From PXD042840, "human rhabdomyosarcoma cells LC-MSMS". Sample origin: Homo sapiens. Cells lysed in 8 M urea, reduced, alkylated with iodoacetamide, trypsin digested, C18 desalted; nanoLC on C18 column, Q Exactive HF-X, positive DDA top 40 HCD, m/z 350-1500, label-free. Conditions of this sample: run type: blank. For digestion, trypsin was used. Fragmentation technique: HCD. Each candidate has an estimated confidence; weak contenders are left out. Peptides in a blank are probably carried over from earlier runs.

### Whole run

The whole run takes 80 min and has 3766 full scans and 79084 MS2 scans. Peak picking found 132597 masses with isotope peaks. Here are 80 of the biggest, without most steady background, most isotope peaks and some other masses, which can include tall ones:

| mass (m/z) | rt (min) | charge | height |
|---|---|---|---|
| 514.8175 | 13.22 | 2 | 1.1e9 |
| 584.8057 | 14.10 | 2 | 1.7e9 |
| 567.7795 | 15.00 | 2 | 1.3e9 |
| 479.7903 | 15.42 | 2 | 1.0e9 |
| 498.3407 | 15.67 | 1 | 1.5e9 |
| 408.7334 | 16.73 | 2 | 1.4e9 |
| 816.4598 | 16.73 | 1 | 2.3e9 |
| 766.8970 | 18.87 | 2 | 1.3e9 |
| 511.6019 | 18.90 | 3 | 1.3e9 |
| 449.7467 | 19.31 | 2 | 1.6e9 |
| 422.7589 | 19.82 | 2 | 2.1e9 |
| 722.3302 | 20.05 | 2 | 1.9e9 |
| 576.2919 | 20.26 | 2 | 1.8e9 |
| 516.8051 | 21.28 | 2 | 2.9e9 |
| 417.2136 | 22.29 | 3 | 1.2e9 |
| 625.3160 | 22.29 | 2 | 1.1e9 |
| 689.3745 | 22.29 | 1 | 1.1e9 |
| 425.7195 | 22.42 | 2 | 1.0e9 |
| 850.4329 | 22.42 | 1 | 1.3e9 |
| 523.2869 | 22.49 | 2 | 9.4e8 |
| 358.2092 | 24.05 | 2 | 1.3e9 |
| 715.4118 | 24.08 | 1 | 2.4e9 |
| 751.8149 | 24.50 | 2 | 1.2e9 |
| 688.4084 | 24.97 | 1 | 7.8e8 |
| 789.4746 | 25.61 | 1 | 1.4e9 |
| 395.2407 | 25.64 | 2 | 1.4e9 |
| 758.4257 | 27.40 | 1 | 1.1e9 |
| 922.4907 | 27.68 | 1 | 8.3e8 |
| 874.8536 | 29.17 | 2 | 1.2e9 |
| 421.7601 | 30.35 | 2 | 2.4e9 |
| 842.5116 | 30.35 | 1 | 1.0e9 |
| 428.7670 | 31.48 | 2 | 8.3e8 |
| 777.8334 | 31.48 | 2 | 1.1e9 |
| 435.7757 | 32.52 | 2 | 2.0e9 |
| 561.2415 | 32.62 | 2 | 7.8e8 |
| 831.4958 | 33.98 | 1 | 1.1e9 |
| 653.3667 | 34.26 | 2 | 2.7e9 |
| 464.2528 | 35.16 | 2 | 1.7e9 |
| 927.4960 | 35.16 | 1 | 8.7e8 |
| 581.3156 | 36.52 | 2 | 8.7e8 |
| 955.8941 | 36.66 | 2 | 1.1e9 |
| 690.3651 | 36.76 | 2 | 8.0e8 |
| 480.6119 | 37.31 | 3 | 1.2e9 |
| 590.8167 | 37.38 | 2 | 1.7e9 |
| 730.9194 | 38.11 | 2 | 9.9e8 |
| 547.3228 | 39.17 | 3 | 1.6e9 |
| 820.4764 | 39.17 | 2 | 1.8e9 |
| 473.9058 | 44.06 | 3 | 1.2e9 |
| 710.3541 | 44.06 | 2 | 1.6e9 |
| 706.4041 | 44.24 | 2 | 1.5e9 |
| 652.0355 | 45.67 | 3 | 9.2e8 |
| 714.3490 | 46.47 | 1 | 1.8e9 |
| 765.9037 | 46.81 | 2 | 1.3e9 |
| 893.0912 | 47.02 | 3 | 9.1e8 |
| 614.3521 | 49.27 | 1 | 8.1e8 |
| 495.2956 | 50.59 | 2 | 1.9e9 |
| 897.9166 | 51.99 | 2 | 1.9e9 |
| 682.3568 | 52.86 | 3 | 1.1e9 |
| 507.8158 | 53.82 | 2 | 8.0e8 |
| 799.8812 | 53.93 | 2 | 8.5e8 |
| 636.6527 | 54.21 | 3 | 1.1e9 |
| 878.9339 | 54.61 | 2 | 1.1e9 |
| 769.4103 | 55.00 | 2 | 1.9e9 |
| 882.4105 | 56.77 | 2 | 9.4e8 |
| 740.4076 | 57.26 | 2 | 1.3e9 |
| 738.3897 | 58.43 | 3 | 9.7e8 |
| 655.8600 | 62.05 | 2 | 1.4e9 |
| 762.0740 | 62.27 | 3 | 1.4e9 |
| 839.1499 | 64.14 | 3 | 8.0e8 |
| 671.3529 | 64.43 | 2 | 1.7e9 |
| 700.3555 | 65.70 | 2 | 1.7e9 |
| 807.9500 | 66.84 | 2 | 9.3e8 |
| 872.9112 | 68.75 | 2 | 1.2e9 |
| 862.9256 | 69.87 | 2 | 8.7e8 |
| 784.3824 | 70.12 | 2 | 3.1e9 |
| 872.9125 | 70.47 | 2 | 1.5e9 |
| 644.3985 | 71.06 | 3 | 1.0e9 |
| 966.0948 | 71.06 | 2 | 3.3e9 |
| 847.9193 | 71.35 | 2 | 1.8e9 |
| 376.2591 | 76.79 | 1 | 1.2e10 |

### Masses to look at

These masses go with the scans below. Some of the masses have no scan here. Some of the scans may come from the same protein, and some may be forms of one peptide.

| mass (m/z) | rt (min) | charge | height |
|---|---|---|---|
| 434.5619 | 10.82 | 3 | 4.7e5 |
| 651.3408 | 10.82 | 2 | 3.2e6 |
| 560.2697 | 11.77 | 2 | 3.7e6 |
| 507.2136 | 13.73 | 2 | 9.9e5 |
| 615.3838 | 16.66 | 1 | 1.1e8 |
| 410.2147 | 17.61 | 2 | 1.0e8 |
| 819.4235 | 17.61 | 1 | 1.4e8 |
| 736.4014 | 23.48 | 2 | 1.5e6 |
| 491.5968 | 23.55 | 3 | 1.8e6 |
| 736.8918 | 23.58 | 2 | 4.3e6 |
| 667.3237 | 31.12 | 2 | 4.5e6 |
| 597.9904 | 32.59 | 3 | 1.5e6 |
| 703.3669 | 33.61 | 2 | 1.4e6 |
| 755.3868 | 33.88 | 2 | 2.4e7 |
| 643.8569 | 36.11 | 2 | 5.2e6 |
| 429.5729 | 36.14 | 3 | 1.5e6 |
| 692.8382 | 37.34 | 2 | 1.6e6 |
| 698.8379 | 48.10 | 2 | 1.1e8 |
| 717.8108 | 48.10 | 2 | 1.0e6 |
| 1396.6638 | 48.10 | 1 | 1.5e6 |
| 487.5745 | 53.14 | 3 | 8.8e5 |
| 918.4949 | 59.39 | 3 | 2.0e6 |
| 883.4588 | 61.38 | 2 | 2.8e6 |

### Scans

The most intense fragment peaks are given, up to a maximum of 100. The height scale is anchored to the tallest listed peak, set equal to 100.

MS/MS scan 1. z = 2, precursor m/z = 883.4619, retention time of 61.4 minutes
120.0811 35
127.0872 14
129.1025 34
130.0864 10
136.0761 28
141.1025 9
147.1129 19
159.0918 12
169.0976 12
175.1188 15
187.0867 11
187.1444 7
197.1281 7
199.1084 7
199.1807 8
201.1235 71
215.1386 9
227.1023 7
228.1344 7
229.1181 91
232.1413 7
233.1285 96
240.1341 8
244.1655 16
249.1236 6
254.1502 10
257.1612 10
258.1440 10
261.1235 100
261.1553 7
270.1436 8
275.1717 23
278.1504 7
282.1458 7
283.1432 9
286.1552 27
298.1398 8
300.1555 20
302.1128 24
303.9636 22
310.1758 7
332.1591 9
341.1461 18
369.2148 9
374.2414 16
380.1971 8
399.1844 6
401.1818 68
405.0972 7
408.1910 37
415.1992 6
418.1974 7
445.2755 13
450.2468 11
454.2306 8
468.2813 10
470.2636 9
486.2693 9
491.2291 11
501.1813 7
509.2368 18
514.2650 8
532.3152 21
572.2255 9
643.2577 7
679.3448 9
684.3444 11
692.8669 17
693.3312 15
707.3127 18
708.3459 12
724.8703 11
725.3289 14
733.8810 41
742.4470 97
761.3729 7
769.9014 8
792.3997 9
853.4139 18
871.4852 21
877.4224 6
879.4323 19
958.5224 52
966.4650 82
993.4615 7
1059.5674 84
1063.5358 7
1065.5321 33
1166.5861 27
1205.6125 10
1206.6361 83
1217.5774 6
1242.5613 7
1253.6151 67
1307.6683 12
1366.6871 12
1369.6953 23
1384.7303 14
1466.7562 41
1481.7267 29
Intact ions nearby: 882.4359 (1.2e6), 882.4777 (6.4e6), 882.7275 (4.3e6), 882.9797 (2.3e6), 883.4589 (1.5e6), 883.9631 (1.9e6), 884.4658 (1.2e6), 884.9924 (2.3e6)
Peaks accounted for: 120.0811 immonium F, 129.1025 y1-18, 130.0864 y1-17, 136.0761 immonium Y, 147.1129 y1, 201.1235 a2, 229.1181 b2, 257.1612 y2-18, 258.1440 y2-17, 275.1717 y2, 282.1458 b3-18, 300.1555 b3, 332.1591 int(APY), 369.2148 int(PLSA), 374.2414 y3, 408.1910 int(PYF), 445.2755 y4, 468.2813 int(PLSAV), 509.2368 int(PYFT), 724.8703 y13-18^2, 733.8810 y13^2, 742.4470 y7, 871.4852 y8, 958.5224 y9, 1059.5674 y10, 1206.6361 y11, 1369.6953 y12, 1466.7562 y13
Likeliest peptide: DLAPYFTSEPLSAVQK
Probability correct: 99%

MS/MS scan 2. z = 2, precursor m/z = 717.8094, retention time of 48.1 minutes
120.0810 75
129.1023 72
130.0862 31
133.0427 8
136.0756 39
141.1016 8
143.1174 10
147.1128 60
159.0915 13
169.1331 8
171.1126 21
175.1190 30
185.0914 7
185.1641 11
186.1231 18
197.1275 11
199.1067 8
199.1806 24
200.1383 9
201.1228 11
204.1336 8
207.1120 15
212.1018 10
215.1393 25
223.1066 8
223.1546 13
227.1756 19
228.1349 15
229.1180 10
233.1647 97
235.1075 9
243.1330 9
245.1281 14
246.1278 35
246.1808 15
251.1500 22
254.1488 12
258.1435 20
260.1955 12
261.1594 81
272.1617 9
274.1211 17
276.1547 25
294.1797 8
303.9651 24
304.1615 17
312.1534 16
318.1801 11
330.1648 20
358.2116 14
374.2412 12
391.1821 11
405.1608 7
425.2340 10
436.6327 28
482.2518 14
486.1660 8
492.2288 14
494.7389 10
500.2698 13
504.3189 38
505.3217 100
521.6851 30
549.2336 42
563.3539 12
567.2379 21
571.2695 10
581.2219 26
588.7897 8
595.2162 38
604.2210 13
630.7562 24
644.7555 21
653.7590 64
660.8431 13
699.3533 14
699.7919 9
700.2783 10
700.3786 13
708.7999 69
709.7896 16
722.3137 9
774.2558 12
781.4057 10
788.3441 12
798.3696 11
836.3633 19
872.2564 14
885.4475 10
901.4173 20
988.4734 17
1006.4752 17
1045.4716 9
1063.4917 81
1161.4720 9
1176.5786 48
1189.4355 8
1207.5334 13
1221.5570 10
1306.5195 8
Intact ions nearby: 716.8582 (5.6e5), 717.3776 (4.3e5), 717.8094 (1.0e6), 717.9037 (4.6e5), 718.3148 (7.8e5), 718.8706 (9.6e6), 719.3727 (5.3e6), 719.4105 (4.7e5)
Peaks accounted for: 120.0810 immonium F, 129.1023 y1-18, 130.0862 y1-17, 133.0427 a1, 147.1128 y1, 246.1278 a2, 246.1808 y2, 274.1211 b2, 405.1608 b3, 563.3539 y5, 708.7999 precursor-18^2, 872.2564 b8, 901.4173 y9, 1189.4355 b11
Likeliest peptide: C(+57.02)LMEGAGDVAFVK with a calcium ion in place of two protons (+37.947 Da) (unlocalised)
Probability correct: 65%

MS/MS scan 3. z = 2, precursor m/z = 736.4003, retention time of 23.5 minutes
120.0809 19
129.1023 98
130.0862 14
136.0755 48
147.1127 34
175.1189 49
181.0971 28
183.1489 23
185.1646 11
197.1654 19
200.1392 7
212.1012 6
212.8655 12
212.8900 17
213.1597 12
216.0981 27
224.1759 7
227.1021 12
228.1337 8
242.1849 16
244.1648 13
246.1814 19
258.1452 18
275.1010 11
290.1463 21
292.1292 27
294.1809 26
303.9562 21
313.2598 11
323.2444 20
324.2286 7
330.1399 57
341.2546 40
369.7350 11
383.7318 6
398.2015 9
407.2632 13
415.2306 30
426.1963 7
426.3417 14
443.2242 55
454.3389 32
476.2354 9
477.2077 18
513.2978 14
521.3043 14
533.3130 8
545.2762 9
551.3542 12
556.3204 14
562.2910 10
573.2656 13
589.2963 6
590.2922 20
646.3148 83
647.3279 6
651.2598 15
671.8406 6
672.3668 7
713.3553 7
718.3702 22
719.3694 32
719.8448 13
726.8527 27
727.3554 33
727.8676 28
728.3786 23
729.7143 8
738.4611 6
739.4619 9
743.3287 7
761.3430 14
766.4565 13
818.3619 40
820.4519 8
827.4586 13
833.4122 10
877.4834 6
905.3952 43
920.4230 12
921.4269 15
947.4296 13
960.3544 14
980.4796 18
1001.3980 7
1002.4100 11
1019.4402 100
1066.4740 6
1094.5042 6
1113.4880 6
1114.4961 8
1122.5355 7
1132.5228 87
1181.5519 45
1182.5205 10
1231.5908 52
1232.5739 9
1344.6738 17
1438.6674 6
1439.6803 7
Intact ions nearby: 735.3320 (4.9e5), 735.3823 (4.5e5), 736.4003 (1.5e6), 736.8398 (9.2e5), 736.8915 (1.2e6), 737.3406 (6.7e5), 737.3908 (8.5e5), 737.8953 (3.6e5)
Peaks accounted for: 175.1189 y1, 224.1759 b2-18, 242.1849 b2, 290.1463 y2, 313.2598 a3, 323.2444 b3-18, 324.2286 b3-17, 341.2546 b3, 426.3417 a4, 454.3389 b4, 551.3542 b5-17, 589.2963 y5, 646.3148 y6, 743.3287 y7-17
Likeliest peptide: KLVINSGNGAVEDR
Probability correct: 99%

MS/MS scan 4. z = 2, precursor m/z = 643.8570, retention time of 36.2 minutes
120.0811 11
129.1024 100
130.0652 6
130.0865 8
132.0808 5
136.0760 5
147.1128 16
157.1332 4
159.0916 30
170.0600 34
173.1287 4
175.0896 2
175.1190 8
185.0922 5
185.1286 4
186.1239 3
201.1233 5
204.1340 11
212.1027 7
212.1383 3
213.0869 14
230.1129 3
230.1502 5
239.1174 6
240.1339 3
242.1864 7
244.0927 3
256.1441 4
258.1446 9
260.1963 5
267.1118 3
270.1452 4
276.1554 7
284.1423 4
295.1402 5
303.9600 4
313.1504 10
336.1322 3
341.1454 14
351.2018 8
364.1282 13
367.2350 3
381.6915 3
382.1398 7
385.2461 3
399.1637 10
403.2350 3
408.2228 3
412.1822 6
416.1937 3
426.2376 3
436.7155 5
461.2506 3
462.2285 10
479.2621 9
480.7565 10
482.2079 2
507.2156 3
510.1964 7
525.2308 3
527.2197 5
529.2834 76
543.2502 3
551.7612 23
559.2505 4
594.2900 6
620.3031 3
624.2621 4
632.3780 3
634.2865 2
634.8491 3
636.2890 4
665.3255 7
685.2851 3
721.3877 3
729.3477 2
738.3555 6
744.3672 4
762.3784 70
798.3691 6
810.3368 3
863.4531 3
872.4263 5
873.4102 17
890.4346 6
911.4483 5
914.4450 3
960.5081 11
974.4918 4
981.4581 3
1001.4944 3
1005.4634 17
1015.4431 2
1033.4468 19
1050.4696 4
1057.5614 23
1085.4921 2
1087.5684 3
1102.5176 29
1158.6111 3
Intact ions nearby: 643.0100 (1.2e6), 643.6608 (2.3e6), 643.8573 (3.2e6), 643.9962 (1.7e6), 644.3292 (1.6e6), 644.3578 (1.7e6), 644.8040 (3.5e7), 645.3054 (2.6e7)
Peaks accounted for: 129.1024 y1-18, 130.0865 y1-17, 147.1128 y1, 212.1383 b2-18, 230.1502 b2, 242.1864 y2-18, 260.1963 y2, 480.7565 y8^2, 529.2834 y9^2, 634.8491 precursor-18^2, 863.4531 y7, 960.5081 y8, 1057.5614 y9, 1158.6111 y10
Likeliest peptide: KTPPTMEEILK
Probability correct: 99%

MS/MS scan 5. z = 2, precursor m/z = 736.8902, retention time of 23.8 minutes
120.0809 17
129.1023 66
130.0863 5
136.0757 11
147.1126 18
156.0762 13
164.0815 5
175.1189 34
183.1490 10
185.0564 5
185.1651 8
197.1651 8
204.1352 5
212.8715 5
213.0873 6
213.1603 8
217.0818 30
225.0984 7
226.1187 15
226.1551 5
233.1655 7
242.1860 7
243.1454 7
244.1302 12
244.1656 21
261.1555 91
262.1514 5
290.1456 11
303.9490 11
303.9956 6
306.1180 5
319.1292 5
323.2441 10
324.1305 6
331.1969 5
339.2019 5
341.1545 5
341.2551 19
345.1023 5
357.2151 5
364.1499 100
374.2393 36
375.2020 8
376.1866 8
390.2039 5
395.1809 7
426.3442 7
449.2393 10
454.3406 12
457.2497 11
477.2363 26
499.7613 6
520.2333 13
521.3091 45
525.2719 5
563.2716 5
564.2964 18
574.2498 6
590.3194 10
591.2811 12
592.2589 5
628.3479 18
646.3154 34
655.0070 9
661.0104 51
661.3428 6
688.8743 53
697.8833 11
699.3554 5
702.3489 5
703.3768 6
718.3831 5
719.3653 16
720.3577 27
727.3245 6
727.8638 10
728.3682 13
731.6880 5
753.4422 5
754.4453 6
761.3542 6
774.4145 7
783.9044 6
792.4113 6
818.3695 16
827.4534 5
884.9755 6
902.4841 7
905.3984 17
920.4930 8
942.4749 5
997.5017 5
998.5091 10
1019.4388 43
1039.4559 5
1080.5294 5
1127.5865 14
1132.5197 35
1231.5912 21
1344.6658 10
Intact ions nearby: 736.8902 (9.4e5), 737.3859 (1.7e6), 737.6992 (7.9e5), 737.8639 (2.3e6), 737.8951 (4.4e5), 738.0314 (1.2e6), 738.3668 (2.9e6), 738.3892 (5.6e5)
Against scan 3, the neutral mass is about 0.98 Da heavier. The peaks in common include scan 3's b2, b3, b4, y1, y2 and y6.
Peaks accounted for: 175.1189 y1, 242.1860 b2, 290.1456 y2, 323.2441 b3-18, 341.2551 b3, 426.3442 a4, 454.3406 b4, 646.3154 y6, 728.3682 precursor-17^2, 818.3695 y8, 827.4534 b8, 905.3984 y9, 1019.4388 y10, 1132.5197 y11, 1231.5912 y12, 1344.6658 y13
Likeliest peptide: KLVINSGN(+0.98)GAVEDR
Probability correct: 98%

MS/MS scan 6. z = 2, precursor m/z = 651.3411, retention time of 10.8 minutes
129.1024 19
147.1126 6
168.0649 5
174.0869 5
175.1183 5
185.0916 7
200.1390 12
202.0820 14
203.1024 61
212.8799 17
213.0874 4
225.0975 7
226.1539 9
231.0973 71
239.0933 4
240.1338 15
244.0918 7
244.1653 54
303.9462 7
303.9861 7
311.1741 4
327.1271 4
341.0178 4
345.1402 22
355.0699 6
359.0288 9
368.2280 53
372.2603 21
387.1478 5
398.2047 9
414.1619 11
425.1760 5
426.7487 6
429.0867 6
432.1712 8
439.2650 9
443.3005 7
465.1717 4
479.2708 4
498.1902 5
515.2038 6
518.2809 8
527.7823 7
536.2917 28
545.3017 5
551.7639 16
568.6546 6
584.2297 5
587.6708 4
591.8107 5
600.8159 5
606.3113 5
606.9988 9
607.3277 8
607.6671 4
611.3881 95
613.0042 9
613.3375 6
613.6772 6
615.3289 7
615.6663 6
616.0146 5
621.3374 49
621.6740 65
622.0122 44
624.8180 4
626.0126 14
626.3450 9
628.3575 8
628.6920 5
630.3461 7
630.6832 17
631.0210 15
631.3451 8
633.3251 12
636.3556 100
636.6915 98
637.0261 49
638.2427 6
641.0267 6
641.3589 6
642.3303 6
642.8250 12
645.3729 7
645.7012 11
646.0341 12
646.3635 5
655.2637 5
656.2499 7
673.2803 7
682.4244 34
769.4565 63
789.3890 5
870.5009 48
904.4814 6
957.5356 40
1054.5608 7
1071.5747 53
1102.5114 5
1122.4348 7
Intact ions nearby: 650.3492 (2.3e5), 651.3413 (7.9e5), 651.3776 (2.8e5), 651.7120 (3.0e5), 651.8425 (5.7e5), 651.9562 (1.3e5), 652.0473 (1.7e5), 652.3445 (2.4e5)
Peaks accounted for: 129.1024 y1-18, 147.1126 y1, 174.0869 int(NS-28), 200.1390 int(AK), 202.0820 int(NS), 203.1024 a2, 213.0874 b2-18, 226.1539 y2-18, 231.0973 b2, 240.1338 int(APA), 244.0918 int(EN), 244.1653 y2, 327.1271 b3-18, 345.1402 b3, 368.2280 int(PAAK), 372.2603 y3, 414.1619 b4-18, 426.7487 y9-18^2, 432.1712 b4, 443.3005 y4, 479.2708 y10^2, 515.2038 b5-18, 527.7823 y11-17^2, 536.2917 y11^2, 591.8107 y12-18^2, 600.8159 y12^2, 611.3881 y6, 642.3303 precursor-18^2, 642.8250 precursor-17^2, 673.2803 b7-18, 682.4244 y7, 769.4565 y8, 870.5009 y9, 957.5356 y10, 1054.5608 y11-17, 1071.5747 y11
Likeliest peptide: TENSTSAPAAKPK
Probability correct: 99%

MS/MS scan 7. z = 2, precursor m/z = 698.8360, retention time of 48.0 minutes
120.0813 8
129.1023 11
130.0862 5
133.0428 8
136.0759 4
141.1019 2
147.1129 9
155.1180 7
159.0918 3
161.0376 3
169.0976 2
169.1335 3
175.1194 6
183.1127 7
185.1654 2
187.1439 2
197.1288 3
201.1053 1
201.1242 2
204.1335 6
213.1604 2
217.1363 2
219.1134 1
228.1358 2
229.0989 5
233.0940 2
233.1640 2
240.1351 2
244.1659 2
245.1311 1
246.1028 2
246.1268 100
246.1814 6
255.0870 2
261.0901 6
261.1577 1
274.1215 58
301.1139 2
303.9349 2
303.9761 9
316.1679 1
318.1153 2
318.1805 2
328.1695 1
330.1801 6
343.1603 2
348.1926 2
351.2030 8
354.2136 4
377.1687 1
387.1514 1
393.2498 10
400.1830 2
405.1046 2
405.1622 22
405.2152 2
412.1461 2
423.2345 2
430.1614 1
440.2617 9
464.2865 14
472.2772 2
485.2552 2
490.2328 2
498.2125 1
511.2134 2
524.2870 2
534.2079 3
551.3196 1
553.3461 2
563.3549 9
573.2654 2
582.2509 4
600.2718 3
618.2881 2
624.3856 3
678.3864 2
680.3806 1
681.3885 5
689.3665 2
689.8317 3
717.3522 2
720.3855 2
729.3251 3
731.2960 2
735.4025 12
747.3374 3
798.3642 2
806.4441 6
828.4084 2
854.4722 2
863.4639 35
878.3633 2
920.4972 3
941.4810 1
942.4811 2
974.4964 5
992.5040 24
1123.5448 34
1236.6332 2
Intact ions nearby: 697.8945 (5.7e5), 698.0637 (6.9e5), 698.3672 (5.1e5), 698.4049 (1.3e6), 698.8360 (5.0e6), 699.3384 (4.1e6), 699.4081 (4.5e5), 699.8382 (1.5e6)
Peaks accounted for: 120.0813 immonium F, 129.1023 y1-18, 130.0862 y1-17, 133.0428 a1, 147.1129 y1, 217.1363 int(LM-28), 219.1134 int(AF), 233.0940 int(ME-28), 245.1311 int(LM), 246.1268 a2, 246.1814 y2, 261.0901 int(ME), 274.1215 b2, 301.1139 int(GAGD), 318.1805 int(VAF), 343.1603 int(AGDV), 377.1687 a3, 387.1514 b3-18, 393.2498 y3, 405.1622 b3, 423.2345 y9-18^2, 464.2865 y4, 534.2079 b4, 563.3549 y5, 678.3864 y6, 689.8317 precursor-18^2, 735.4025 y7, 806.4441 y8, 863.4639 y9, 974.4964 y10-18, 992.5040 y10, 1123.5448 y11, 1236.6332 y12
Likeliest peptide: C(+57.02)LMEGAGDVAFVK
Probability correct: 99%

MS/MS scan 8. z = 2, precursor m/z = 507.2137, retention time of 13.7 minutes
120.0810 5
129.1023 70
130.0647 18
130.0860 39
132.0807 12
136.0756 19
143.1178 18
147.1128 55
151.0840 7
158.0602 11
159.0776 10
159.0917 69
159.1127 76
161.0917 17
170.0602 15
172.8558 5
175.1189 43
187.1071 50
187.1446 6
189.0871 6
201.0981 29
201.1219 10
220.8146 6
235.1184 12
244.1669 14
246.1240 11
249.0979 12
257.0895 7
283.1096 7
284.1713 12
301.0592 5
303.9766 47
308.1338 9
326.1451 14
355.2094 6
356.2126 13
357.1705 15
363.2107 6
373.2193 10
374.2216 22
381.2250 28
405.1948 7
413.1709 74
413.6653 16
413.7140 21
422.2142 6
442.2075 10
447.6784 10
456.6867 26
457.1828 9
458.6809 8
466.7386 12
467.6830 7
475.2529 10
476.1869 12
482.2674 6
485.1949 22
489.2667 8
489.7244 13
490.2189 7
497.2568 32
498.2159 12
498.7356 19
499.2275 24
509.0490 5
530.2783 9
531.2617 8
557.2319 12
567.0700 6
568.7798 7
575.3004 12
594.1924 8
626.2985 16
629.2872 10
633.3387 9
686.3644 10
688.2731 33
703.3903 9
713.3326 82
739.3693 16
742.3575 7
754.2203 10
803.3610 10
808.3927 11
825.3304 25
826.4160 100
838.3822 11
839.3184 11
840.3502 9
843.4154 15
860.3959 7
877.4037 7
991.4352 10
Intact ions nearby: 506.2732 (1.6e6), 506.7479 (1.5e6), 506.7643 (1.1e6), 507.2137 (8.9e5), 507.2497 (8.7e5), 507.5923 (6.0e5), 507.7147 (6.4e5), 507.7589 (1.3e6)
Peaks accounted for: 129.1023 y1-18, 130.0860 y1-17, 147.1128 y1, 161.0917 a2, 189.0871 b2, 308.1338 b3-18, 326.1451 b3, 413.1709 y6^2, 447.6784 y7-18^2, 456.6867 y7^2, 457.1828 b4, 557.2319 y4, 594.1924 b5, 688.2731 y5, 754.2203 b6, 825.3304 y6
Likeliest peptide: TSHMDC(+57.02)IK + a sodium ion in place of a proton (+21.982 Da) (site open)
Probability correct: 90%

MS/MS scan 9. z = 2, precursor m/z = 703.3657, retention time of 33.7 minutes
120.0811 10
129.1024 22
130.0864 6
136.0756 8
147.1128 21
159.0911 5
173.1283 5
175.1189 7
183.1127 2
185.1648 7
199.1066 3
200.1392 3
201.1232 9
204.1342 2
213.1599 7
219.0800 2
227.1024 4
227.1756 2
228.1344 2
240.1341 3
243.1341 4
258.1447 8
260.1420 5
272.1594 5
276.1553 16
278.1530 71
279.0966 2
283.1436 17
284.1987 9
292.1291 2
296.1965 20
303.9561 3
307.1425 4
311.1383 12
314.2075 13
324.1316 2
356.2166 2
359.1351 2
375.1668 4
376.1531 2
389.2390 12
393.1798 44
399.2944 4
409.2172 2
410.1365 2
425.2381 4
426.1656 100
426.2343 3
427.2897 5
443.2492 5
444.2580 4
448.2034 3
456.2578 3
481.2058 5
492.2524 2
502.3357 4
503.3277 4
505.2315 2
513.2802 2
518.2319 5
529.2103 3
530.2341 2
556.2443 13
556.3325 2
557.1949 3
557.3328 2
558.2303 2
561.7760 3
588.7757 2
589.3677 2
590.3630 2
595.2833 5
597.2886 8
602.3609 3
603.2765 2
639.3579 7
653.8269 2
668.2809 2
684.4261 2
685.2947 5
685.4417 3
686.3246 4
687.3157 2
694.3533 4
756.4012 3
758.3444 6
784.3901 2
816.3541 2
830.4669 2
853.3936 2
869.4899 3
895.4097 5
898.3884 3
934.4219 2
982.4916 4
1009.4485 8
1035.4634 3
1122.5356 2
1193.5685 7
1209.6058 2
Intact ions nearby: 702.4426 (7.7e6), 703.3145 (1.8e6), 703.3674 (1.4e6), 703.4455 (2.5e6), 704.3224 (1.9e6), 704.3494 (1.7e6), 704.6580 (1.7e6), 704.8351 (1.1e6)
Peaks accounted for: 120.0811 immonium F, 136.0756 immonium Y, 175.1189 y1, 185.1648 a2, 213.1599 b2, 284.1987 b3, 409.2172 y3, 448.2034 y7^2, 505.2315 y8^2, 561.7760 y9^2, 588.7757 y10-17^2, 595.2833 y5, 597.2886 y10^2, 653.8269 y11^2, 694.3533 precursor-18^2, 758.3444 y6, 895.4097 y7, 1009.4485 y8, 1122.5356 y9, 1193.5685 y10
Likeliest peptide: VIAINHYGESFR
Probability correct: 99%

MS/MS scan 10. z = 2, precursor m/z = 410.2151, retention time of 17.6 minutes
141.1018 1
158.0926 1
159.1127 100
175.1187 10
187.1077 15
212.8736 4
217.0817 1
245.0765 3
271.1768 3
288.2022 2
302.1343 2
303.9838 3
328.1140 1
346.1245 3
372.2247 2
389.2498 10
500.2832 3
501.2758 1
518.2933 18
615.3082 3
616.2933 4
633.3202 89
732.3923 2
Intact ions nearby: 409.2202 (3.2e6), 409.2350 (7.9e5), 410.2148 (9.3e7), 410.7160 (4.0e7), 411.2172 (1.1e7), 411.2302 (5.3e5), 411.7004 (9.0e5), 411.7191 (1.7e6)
Peaks accounted for: 158.0926 y1-17, 159.1127 a2, 175.1187 y1, 187.1077 b2, 217.0817 int(DE-28), 245.0765 int(DE), 271.1768 y2-17, 288.2022 y2, 302.1343 b3, 328.1140 int(DET-18), 346.1245 int(DET), 372.2247 y3-17, 389.2498 y3, 500.2832 y4-18, 518.2933 y4, 615.3082 y5-18, 616.2933 y5-17, 633.3202 y5, 732.3923 y6
Likeliest peptide: SVDETLR
Probability correct: 99%

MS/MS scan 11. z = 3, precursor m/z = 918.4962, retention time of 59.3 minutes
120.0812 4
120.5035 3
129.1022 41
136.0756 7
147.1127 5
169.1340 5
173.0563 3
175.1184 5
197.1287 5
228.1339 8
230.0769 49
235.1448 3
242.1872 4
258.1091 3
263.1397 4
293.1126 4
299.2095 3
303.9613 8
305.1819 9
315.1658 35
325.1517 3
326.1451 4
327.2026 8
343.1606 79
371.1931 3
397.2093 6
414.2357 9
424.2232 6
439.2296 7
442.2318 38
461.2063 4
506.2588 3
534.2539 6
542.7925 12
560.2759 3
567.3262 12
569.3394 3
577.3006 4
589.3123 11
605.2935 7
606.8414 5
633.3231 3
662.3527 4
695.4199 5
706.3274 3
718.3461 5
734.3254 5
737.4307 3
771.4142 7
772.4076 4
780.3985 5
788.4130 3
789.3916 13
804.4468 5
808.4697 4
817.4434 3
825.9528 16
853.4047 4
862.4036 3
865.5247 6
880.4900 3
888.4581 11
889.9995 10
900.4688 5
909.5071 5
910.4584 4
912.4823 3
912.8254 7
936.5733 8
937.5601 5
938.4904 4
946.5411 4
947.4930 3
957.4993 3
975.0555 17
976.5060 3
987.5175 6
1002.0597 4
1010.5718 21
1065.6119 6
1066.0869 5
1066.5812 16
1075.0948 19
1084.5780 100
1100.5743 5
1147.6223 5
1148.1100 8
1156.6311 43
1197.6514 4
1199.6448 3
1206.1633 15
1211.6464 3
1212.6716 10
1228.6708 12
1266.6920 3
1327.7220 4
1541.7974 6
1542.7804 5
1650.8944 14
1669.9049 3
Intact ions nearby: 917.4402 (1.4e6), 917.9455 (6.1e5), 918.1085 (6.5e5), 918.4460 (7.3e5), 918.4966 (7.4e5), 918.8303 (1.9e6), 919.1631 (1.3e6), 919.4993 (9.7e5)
Peaks accounted for: 120.0812 immonium F, 129.1022 y1-18, 136.0756 immonium Y, 147.1127 y1, 169.1340 int(PV-28), 173.0563 b2, 197.1287 int(PV), 228.1339 int(NL), 230.0769 b3, 235.1448 int(VY-28), 242.1872 int(LK), 258.1091 int(EAG), 263.1397 int(VY), 293.1126 int(YE), 299.2095 int(GLK), 305.1819 y3, 315.1658 a4, 325.1517 b4-18, 326.1451 int(PNN), 327.2026 int(GGLV), 343.1606 b4, 371.1931 int(EAGL), 414.2357 a5, 424.2232 b5-18, 439.2296 int(PNNL), 442.2318 b5, 542.7925 y10^2, 567.3262 int(PNNLK), 577.3006 a6, 589.3123 y5, 605.2935 b6, 606.8414 y11^2, 718.3461 y6, 734.3254 b7, 789.3916 y7, 817.4434 y15-17^2, 825.9528 y15^2, 862.4036 b9, 888.4581 y8, 889.9995 y16^2, 912.4823 precursor-18^3, 912.8254 precursor-17^3, 946.5411 y17^2, 975.0555 y18^2, 987.5175 y9, 1002.0597 y19-17^2, 1010.5718 y19^2, 1066.0869 y20-18^2, 1066.5812 y10-18, 1075.0948 y20^2, 1084.5780 y10, 1147.6223 b22-18^2, 1148.1100 b22-17^2, 1156.6311 b22^2, 1197.6514 y22-17^2, 1206.1633 y22^2, 1212.6716 y11, 1541.7974 b15, 1650.8944 y15, 1669.9049 b16
Likeliest peptide: DGGLVYEAGLKPNNLKPVVAEFHGTK
Probability correct: 99%

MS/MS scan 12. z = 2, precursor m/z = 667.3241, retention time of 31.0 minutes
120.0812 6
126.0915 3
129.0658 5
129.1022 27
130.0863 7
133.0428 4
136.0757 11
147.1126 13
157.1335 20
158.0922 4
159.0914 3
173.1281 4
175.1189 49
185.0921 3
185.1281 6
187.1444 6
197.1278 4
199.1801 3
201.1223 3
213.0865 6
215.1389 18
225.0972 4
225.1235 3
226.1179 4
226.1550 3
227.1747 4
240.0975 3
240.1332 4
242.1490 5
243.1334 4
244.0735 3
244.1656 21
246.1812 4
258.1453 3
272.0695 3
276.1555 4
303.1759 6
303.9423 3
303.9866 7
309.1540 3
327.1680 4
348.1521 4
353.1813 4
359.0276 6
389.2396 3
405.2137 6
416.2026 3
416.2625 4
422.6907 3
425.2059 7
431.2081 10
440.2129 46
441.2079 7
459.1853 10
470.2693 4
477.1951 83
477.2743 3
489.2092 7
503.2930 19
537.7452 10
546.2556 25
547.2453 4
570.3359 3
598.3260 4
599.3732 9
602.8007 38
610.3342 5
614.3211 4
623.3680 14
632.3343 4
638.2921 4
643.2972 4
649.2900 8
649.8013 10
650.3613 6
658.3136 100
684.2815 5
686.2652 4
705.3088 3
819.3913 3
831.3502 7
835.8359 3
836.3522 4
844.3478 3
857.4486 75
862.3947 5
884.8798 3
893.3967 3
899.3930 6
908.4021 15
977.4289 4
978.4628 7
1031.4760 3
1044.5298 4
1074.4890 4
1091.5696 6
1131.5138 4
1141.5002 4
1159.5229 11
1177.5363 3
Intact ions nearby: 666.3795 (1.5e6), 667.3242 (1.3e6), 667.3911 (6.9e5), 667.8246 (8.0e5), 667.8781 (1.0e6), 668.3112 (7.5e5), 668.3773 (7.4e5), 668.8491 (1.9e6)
Peaks accounted for: 158.0922 y1-17, 173.1281 int(SI-28), 175.1189 y1, 201.1223 int(SI), 215.1389 a2, 225.1235 b2-18, 226.1179 int(PQ), 242.1490 int(IQ), 243.1334 b2, 303.1759 y2, 348.1521 int(LPD(+21.98)), 416.2625 y3, 459.1853 b4-18, 477.1951 b4, 503.2930 y4, 537.7452 y9-17^2, 546.2556 y9^2, 602.8007 y10^2, 614.3211 y5-18, 632.3343 y5, 658.3136 precursor-18^2, 831.3502 b7, 857.4486 y7, 977.4289 y8-17, 1031.4760 b9, 1074.4890 y9-17, 1141.5002 b10-18, 1159.5229 b10
Likeliest peptide: ELPDPQESIQR and a sodium ion in place of a proton (+21.982 Da), position not fixed by the fragments
Probability correct: 90%

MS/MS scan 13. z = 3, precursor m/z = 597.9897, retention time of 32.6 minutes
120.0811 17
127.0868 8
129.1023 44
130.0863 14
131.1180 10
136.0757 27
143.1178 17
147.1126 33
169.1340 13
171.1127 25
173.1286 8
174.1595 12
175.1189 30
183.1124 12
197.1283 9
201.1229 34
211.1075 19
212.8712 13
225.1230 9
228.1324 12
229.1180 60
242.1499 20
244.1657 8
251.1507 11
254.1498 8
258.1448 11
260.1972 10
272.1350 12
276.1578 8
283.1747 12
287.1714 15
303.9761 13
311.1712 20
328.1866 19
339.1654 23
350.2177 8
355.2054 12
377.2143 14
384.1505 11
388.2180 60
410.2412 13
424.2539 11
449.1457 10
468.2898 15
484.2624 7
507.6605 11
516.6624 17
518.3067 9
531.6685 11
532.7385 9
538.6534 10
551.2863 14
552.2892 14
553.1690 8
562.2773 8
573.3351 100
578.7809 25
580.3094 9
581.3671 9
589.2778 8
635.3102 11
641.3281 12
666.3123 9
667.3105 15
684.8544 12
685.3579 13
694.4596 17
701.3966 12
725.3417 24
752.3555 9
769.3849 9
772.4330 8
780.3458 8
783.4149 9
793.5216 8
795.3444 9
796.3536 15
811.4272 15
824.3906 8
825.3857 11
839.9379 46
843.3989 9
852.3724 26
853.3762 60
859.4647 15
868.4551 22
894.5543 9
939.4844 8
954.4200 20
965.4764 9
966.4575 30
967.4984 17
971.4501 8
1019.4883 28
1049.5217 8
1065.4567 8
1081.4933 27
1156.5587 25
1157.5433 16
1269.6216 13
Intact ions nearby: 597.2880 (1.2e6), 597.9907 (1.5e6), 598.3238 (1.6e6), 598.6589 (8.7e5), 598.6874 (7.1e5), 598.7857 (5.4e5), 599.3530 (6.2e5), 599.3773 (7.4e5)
Peaks accounted for: 143.1178 a2, 171.1127 b2, 175.1189 y1, 228.1324 b3, 254.1498 int(GPV), 287.1714 y5^2, 311.1712 int(GGPV), 350.2177 int(VLH), 377.2143 y3, 424.2539 b5, 573.3351 y5, 578.7809 y10^2, 684.8544 y12^2, 685.3579 y12^2 isotope, 701.3966 y6, 772.4330 y7, 811.4272 y15^2, 839.9379 y16^2, 859.4647 y8, 1019.4883 y9, 1156.5587 y10, 1269.6216 y11
Likeliest peptide: LGGPVVLHC(+57.02)SAQPVTTR
Probability correct: 99%
Likely also present: LDLGEDYPSGK, 2+, precursor 597.29. Ions: 147.1126 y1, 229.1180 b2, 388.2180 y4, 551.2863 y5, 666.3123 y6, 852.3724 y8

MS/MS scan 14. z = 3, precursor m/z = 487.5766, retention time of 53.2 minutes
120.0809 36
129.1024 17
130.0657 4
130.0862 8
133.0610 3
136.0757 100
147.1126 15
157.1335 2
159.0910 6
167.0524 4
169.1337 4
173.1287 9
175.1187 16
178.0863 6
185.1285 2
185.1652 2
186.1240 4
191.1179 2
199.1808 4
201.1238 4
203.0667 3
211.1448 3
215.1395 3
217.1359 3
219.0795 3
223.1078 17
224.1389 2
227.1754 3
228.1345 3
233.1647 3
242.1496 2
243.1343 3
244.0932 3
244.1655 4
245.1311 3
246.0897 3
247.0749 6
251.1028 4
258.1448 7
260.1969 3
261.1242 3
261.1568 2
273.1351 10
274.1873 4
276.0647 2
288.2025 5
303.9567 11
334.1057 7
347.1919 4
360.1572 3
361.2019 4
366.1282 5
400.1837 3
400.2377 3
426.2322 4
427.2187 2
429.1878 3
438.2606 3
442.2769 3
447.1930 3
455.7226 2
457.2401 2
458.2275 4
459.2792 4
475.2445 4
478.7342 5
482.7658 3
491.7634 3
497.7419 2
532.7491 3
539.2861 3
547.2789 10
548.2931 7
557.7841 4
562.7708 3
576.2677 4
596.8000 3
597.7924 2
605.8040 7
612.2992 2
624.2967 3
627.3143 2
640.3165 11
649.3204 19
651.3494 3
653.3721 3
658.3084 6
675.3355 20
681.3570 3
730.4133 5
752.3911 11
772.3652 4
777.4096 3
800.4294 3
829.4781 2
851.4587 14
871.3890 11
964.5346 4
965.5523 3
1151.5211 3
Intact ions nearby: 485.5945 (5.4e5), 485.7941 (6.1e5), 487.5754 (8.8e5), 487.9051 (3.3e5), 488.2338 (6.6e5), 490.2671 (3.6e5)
Peaks accounted for: no ion series assigned
Likeliest peptide: not identified

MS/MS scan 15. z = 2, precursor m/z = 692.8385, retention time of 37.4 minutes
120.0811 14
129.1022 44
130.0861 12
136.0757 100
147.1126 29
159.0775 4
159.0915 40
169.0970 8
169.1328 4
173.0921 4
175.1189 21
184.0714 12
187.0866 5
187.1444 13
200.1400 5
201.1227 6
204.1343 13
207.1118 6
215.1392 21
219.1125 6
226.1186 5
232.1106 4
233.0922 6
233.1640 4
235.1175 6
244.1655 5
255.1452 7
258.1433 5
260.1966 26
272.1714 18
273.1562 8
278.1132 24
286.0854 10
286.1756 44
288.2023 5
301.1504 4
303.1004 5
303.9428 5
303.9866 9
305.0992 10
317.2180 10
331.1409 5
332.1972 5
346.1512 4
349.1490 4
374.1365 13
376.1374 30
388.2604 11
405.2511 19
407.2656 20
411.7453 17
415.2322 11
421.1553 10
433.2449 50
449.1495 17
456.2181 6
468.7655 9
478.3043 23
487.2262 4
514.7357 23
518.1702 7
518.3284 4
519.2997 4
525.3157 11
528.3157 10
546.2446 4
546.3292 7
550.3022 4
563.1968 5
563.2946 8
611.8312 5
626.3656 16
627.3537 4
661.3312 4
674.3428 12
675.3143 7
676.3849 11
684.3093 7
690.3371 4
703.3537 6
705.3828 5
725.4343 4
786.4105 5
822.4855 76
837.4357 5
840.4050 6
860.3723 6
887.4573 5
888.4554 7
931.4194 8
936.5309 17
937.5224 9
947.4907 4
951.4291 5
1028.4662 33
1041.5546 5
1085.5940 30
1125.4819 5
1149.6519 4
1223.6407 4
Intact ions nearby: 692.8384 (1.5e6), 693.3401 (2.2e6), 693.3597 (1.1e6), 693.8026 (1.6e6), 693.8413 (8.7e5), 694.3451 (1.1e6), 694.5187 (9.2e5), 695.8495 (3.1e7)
Peaks accounted for: 129.1022 y1-18, 130.0861 y1-17, 136.0757 immonium Y, 147.1126 y1, 260.1966 y2, 286.0854 b3, 349.1490 int(AYN), 388.2604 y3, 411.7453 y7^2, 421.1553 a4, 449.1495 b4, 468.7655 y8^2, 525.3157 y4, 550.3022 y9^2, 563.1968 b5, 563.2946 int(PVTHQ), 626.3656 y5, 725.4343 y6, 822.4855 y7, 860.3723 b8, 936.5309 y8, 1125.4819 b10, 1223.6407 y11-18
Likeliest peptide: C(+39.99)AAYNPVTHQLK
Probability correct: 70%

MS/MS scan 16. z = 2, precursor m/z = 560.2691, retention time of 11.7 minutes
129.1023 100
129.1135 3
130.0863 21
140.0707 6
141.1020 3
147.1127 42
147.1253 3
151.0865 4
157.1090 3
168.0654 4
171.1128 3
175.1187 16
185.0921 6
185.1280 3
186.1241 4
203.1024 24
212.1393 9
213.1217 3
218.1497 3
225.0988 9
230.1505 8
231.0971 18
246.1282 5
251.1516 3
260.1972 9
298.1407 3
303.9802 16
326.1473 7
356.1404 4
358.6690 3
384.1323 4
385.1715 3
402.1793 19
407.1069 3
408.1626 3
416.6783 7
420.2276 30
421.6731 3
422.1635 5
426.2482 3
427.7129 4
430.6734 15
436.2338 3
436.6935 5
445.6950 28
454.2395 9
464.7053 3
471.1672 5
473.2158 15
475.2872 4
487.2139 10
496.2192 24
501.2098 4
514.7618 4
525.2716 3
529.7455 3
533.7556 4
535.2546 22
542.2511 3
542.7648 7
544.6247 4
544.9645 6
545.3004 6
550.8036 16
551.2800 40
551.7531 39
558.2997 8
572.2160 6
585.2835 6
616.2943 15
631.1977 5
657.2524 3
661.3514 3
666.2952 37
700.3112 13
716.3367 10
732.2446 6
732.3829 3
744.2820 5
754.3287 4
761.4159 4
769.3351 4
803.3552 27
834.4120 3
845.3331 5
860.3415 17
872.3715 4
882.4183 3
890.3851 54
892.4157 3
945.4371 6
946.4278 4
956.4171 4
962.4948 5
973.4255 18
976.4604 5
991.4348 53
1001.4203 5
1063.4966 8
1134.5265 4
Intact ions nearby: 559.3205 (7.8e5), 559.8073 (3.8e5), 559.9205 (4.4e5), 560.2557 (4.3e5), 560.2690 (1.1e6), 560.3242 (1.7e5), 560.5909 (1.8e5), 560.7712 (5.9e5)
Compared with scan 8, this peptide measures about 106.11 Da heavier. Shared peaks include that scan's y1. Moved by the same mass: scan 8's b5 to 700.3112 (b6 here), b6 to 860.3415 (b7 here).
Peaks accounted for: 129.1023 y1-18, 130.0863 y1-17, 147.1127 y1, 212.1393 b2-18, 213.1217 b2-17, 225.0988 int(SH), 230.1505 b2, 260.1972 y2, 326.1473 int(TSH), 356.1404 int(SHM), 384.1323 int(HMD), 402.1793 y6^2, 407.1069 int(MDC(+57.02)), 420.2276 y3, 421.6731 b7-18^2, 422.1635 b7-17^2, 426.2482 a4, 430.6734 b7^2, 436.2338 b4-18, 436.6935 y7-18^2, 445.6950 y7^2, 454.2395 b4, 471.1672 int(SHMD), 487.2139 b8^2, 496.2192 y8^2, 535.2546 y4, 551.7531 precursor-17^2, 585.2835 b5, 666.2952 y5, 700.3112 b6, 803.3552 y6, 860.3415 b7, 872.3715 y7-18, 890.3851 y7, 973.4255 b8, 991.4348 y8
Likeliest peptide: KTSHMDC(+57.02)IK
Probability correct: 99%

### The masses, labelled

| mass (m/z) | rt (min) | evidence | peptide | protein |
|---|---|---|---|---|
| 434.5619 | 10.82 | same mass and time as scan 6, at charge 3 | TENSTSAPAAKPK | H1-0 |
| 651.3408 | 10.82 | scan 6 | TENSTSAPAAKPK | H1-0 |
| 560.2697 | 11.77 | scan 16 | KTSHMDC(+57.02)IK | TF of Bos taurus, a contaminant |
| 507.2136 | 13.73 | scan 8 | TSHMDC(+57.02)IK and a sodium ion in place of a proton (+21.982 Da), position not fixed by the fragments | TF of Bos taurus, a contaminant |
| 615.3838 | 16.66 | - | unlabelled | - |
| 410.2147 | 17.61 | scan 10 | SVDETLR | PRDX1 (or a close relative) |
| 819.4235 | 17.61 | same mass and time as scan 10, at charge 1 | SVDETLR | PRDX1 (or a close relative) |
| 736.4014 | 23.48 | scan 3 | KLVINSGNGAVEDR | CD44 |
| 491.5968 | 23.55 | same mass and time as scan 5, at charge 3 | KLVINSGN(+0.98)GAVEDR | CD44 |
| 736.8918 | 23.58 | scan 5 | KLVINSGN(+0.98)GAVEDR | CD44 |
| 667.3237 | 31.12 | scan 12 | ELPDPQESIQR and a sodium ion in place of a proton (+21.982 Da), position not fixed by the fragments | TF of Bos taurus, a contaminant |
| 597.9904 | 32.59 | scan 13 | LGGPVVLHC(+57.02)SAQPVTTR | CDON |
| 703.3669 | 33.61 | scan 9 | VIAINHYGESFR | CDON |
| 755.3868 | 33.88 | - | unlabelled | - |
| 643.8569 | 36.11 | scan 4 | KTPPTMEEILK | NDUFAF2 |
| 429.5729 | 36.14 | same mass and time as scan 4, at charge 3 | KTPPTMEEILK | NDUFAF2 |
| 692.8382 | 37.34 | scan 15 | C(+39.99)AAYNPVTHQLK (uncertain) | CDON, if the peptide is right |
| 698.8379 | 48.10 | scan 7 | C(+57.02)LMEGAGDVAFVK | TF of Bos taurus, a contaminant |
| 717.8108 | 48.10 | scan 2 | C(+57.02)LMEGAGDVAFVK with a calcium ion in place of two protons (+37.947 Da); the site is not settled (uncertain) | TF of Bos taurus, a contaminant, if the peptide is right |
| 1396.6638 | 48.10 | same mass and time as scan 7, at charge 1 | C(+57.02)LMEGAGDVAFVK | TF of Bos taurus, a contaminant |
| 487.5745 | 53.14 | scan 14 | unlabelled | - |
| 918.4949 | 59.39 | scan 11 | DGGLVYEAGLKPNNLKPVVAEFHGTK | TF of Bos taurus, a contaminant |
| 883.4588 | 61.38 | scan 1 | DLAPYFTSEPLSAVQK | CDON |

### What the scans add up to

- Scans 1, 9 and 13: 3 peptides of Cell adhesion molecule-related/down-regulated by oncogenes (CDON, Q4KMG0). These scans cover residues 26-58 and 795-806 of its 1287 residues. Scan 15 may belong here too.
- Scans 7, 8, 11, 12 and 16: 5 peptides of Serotransferrin (TF, Q29443, Bos taurus), a common contaminant. These scans cover residues 60-68, 81-106, 156-166 and 217-229 of its 704 residues. Scan 2 may belong here too.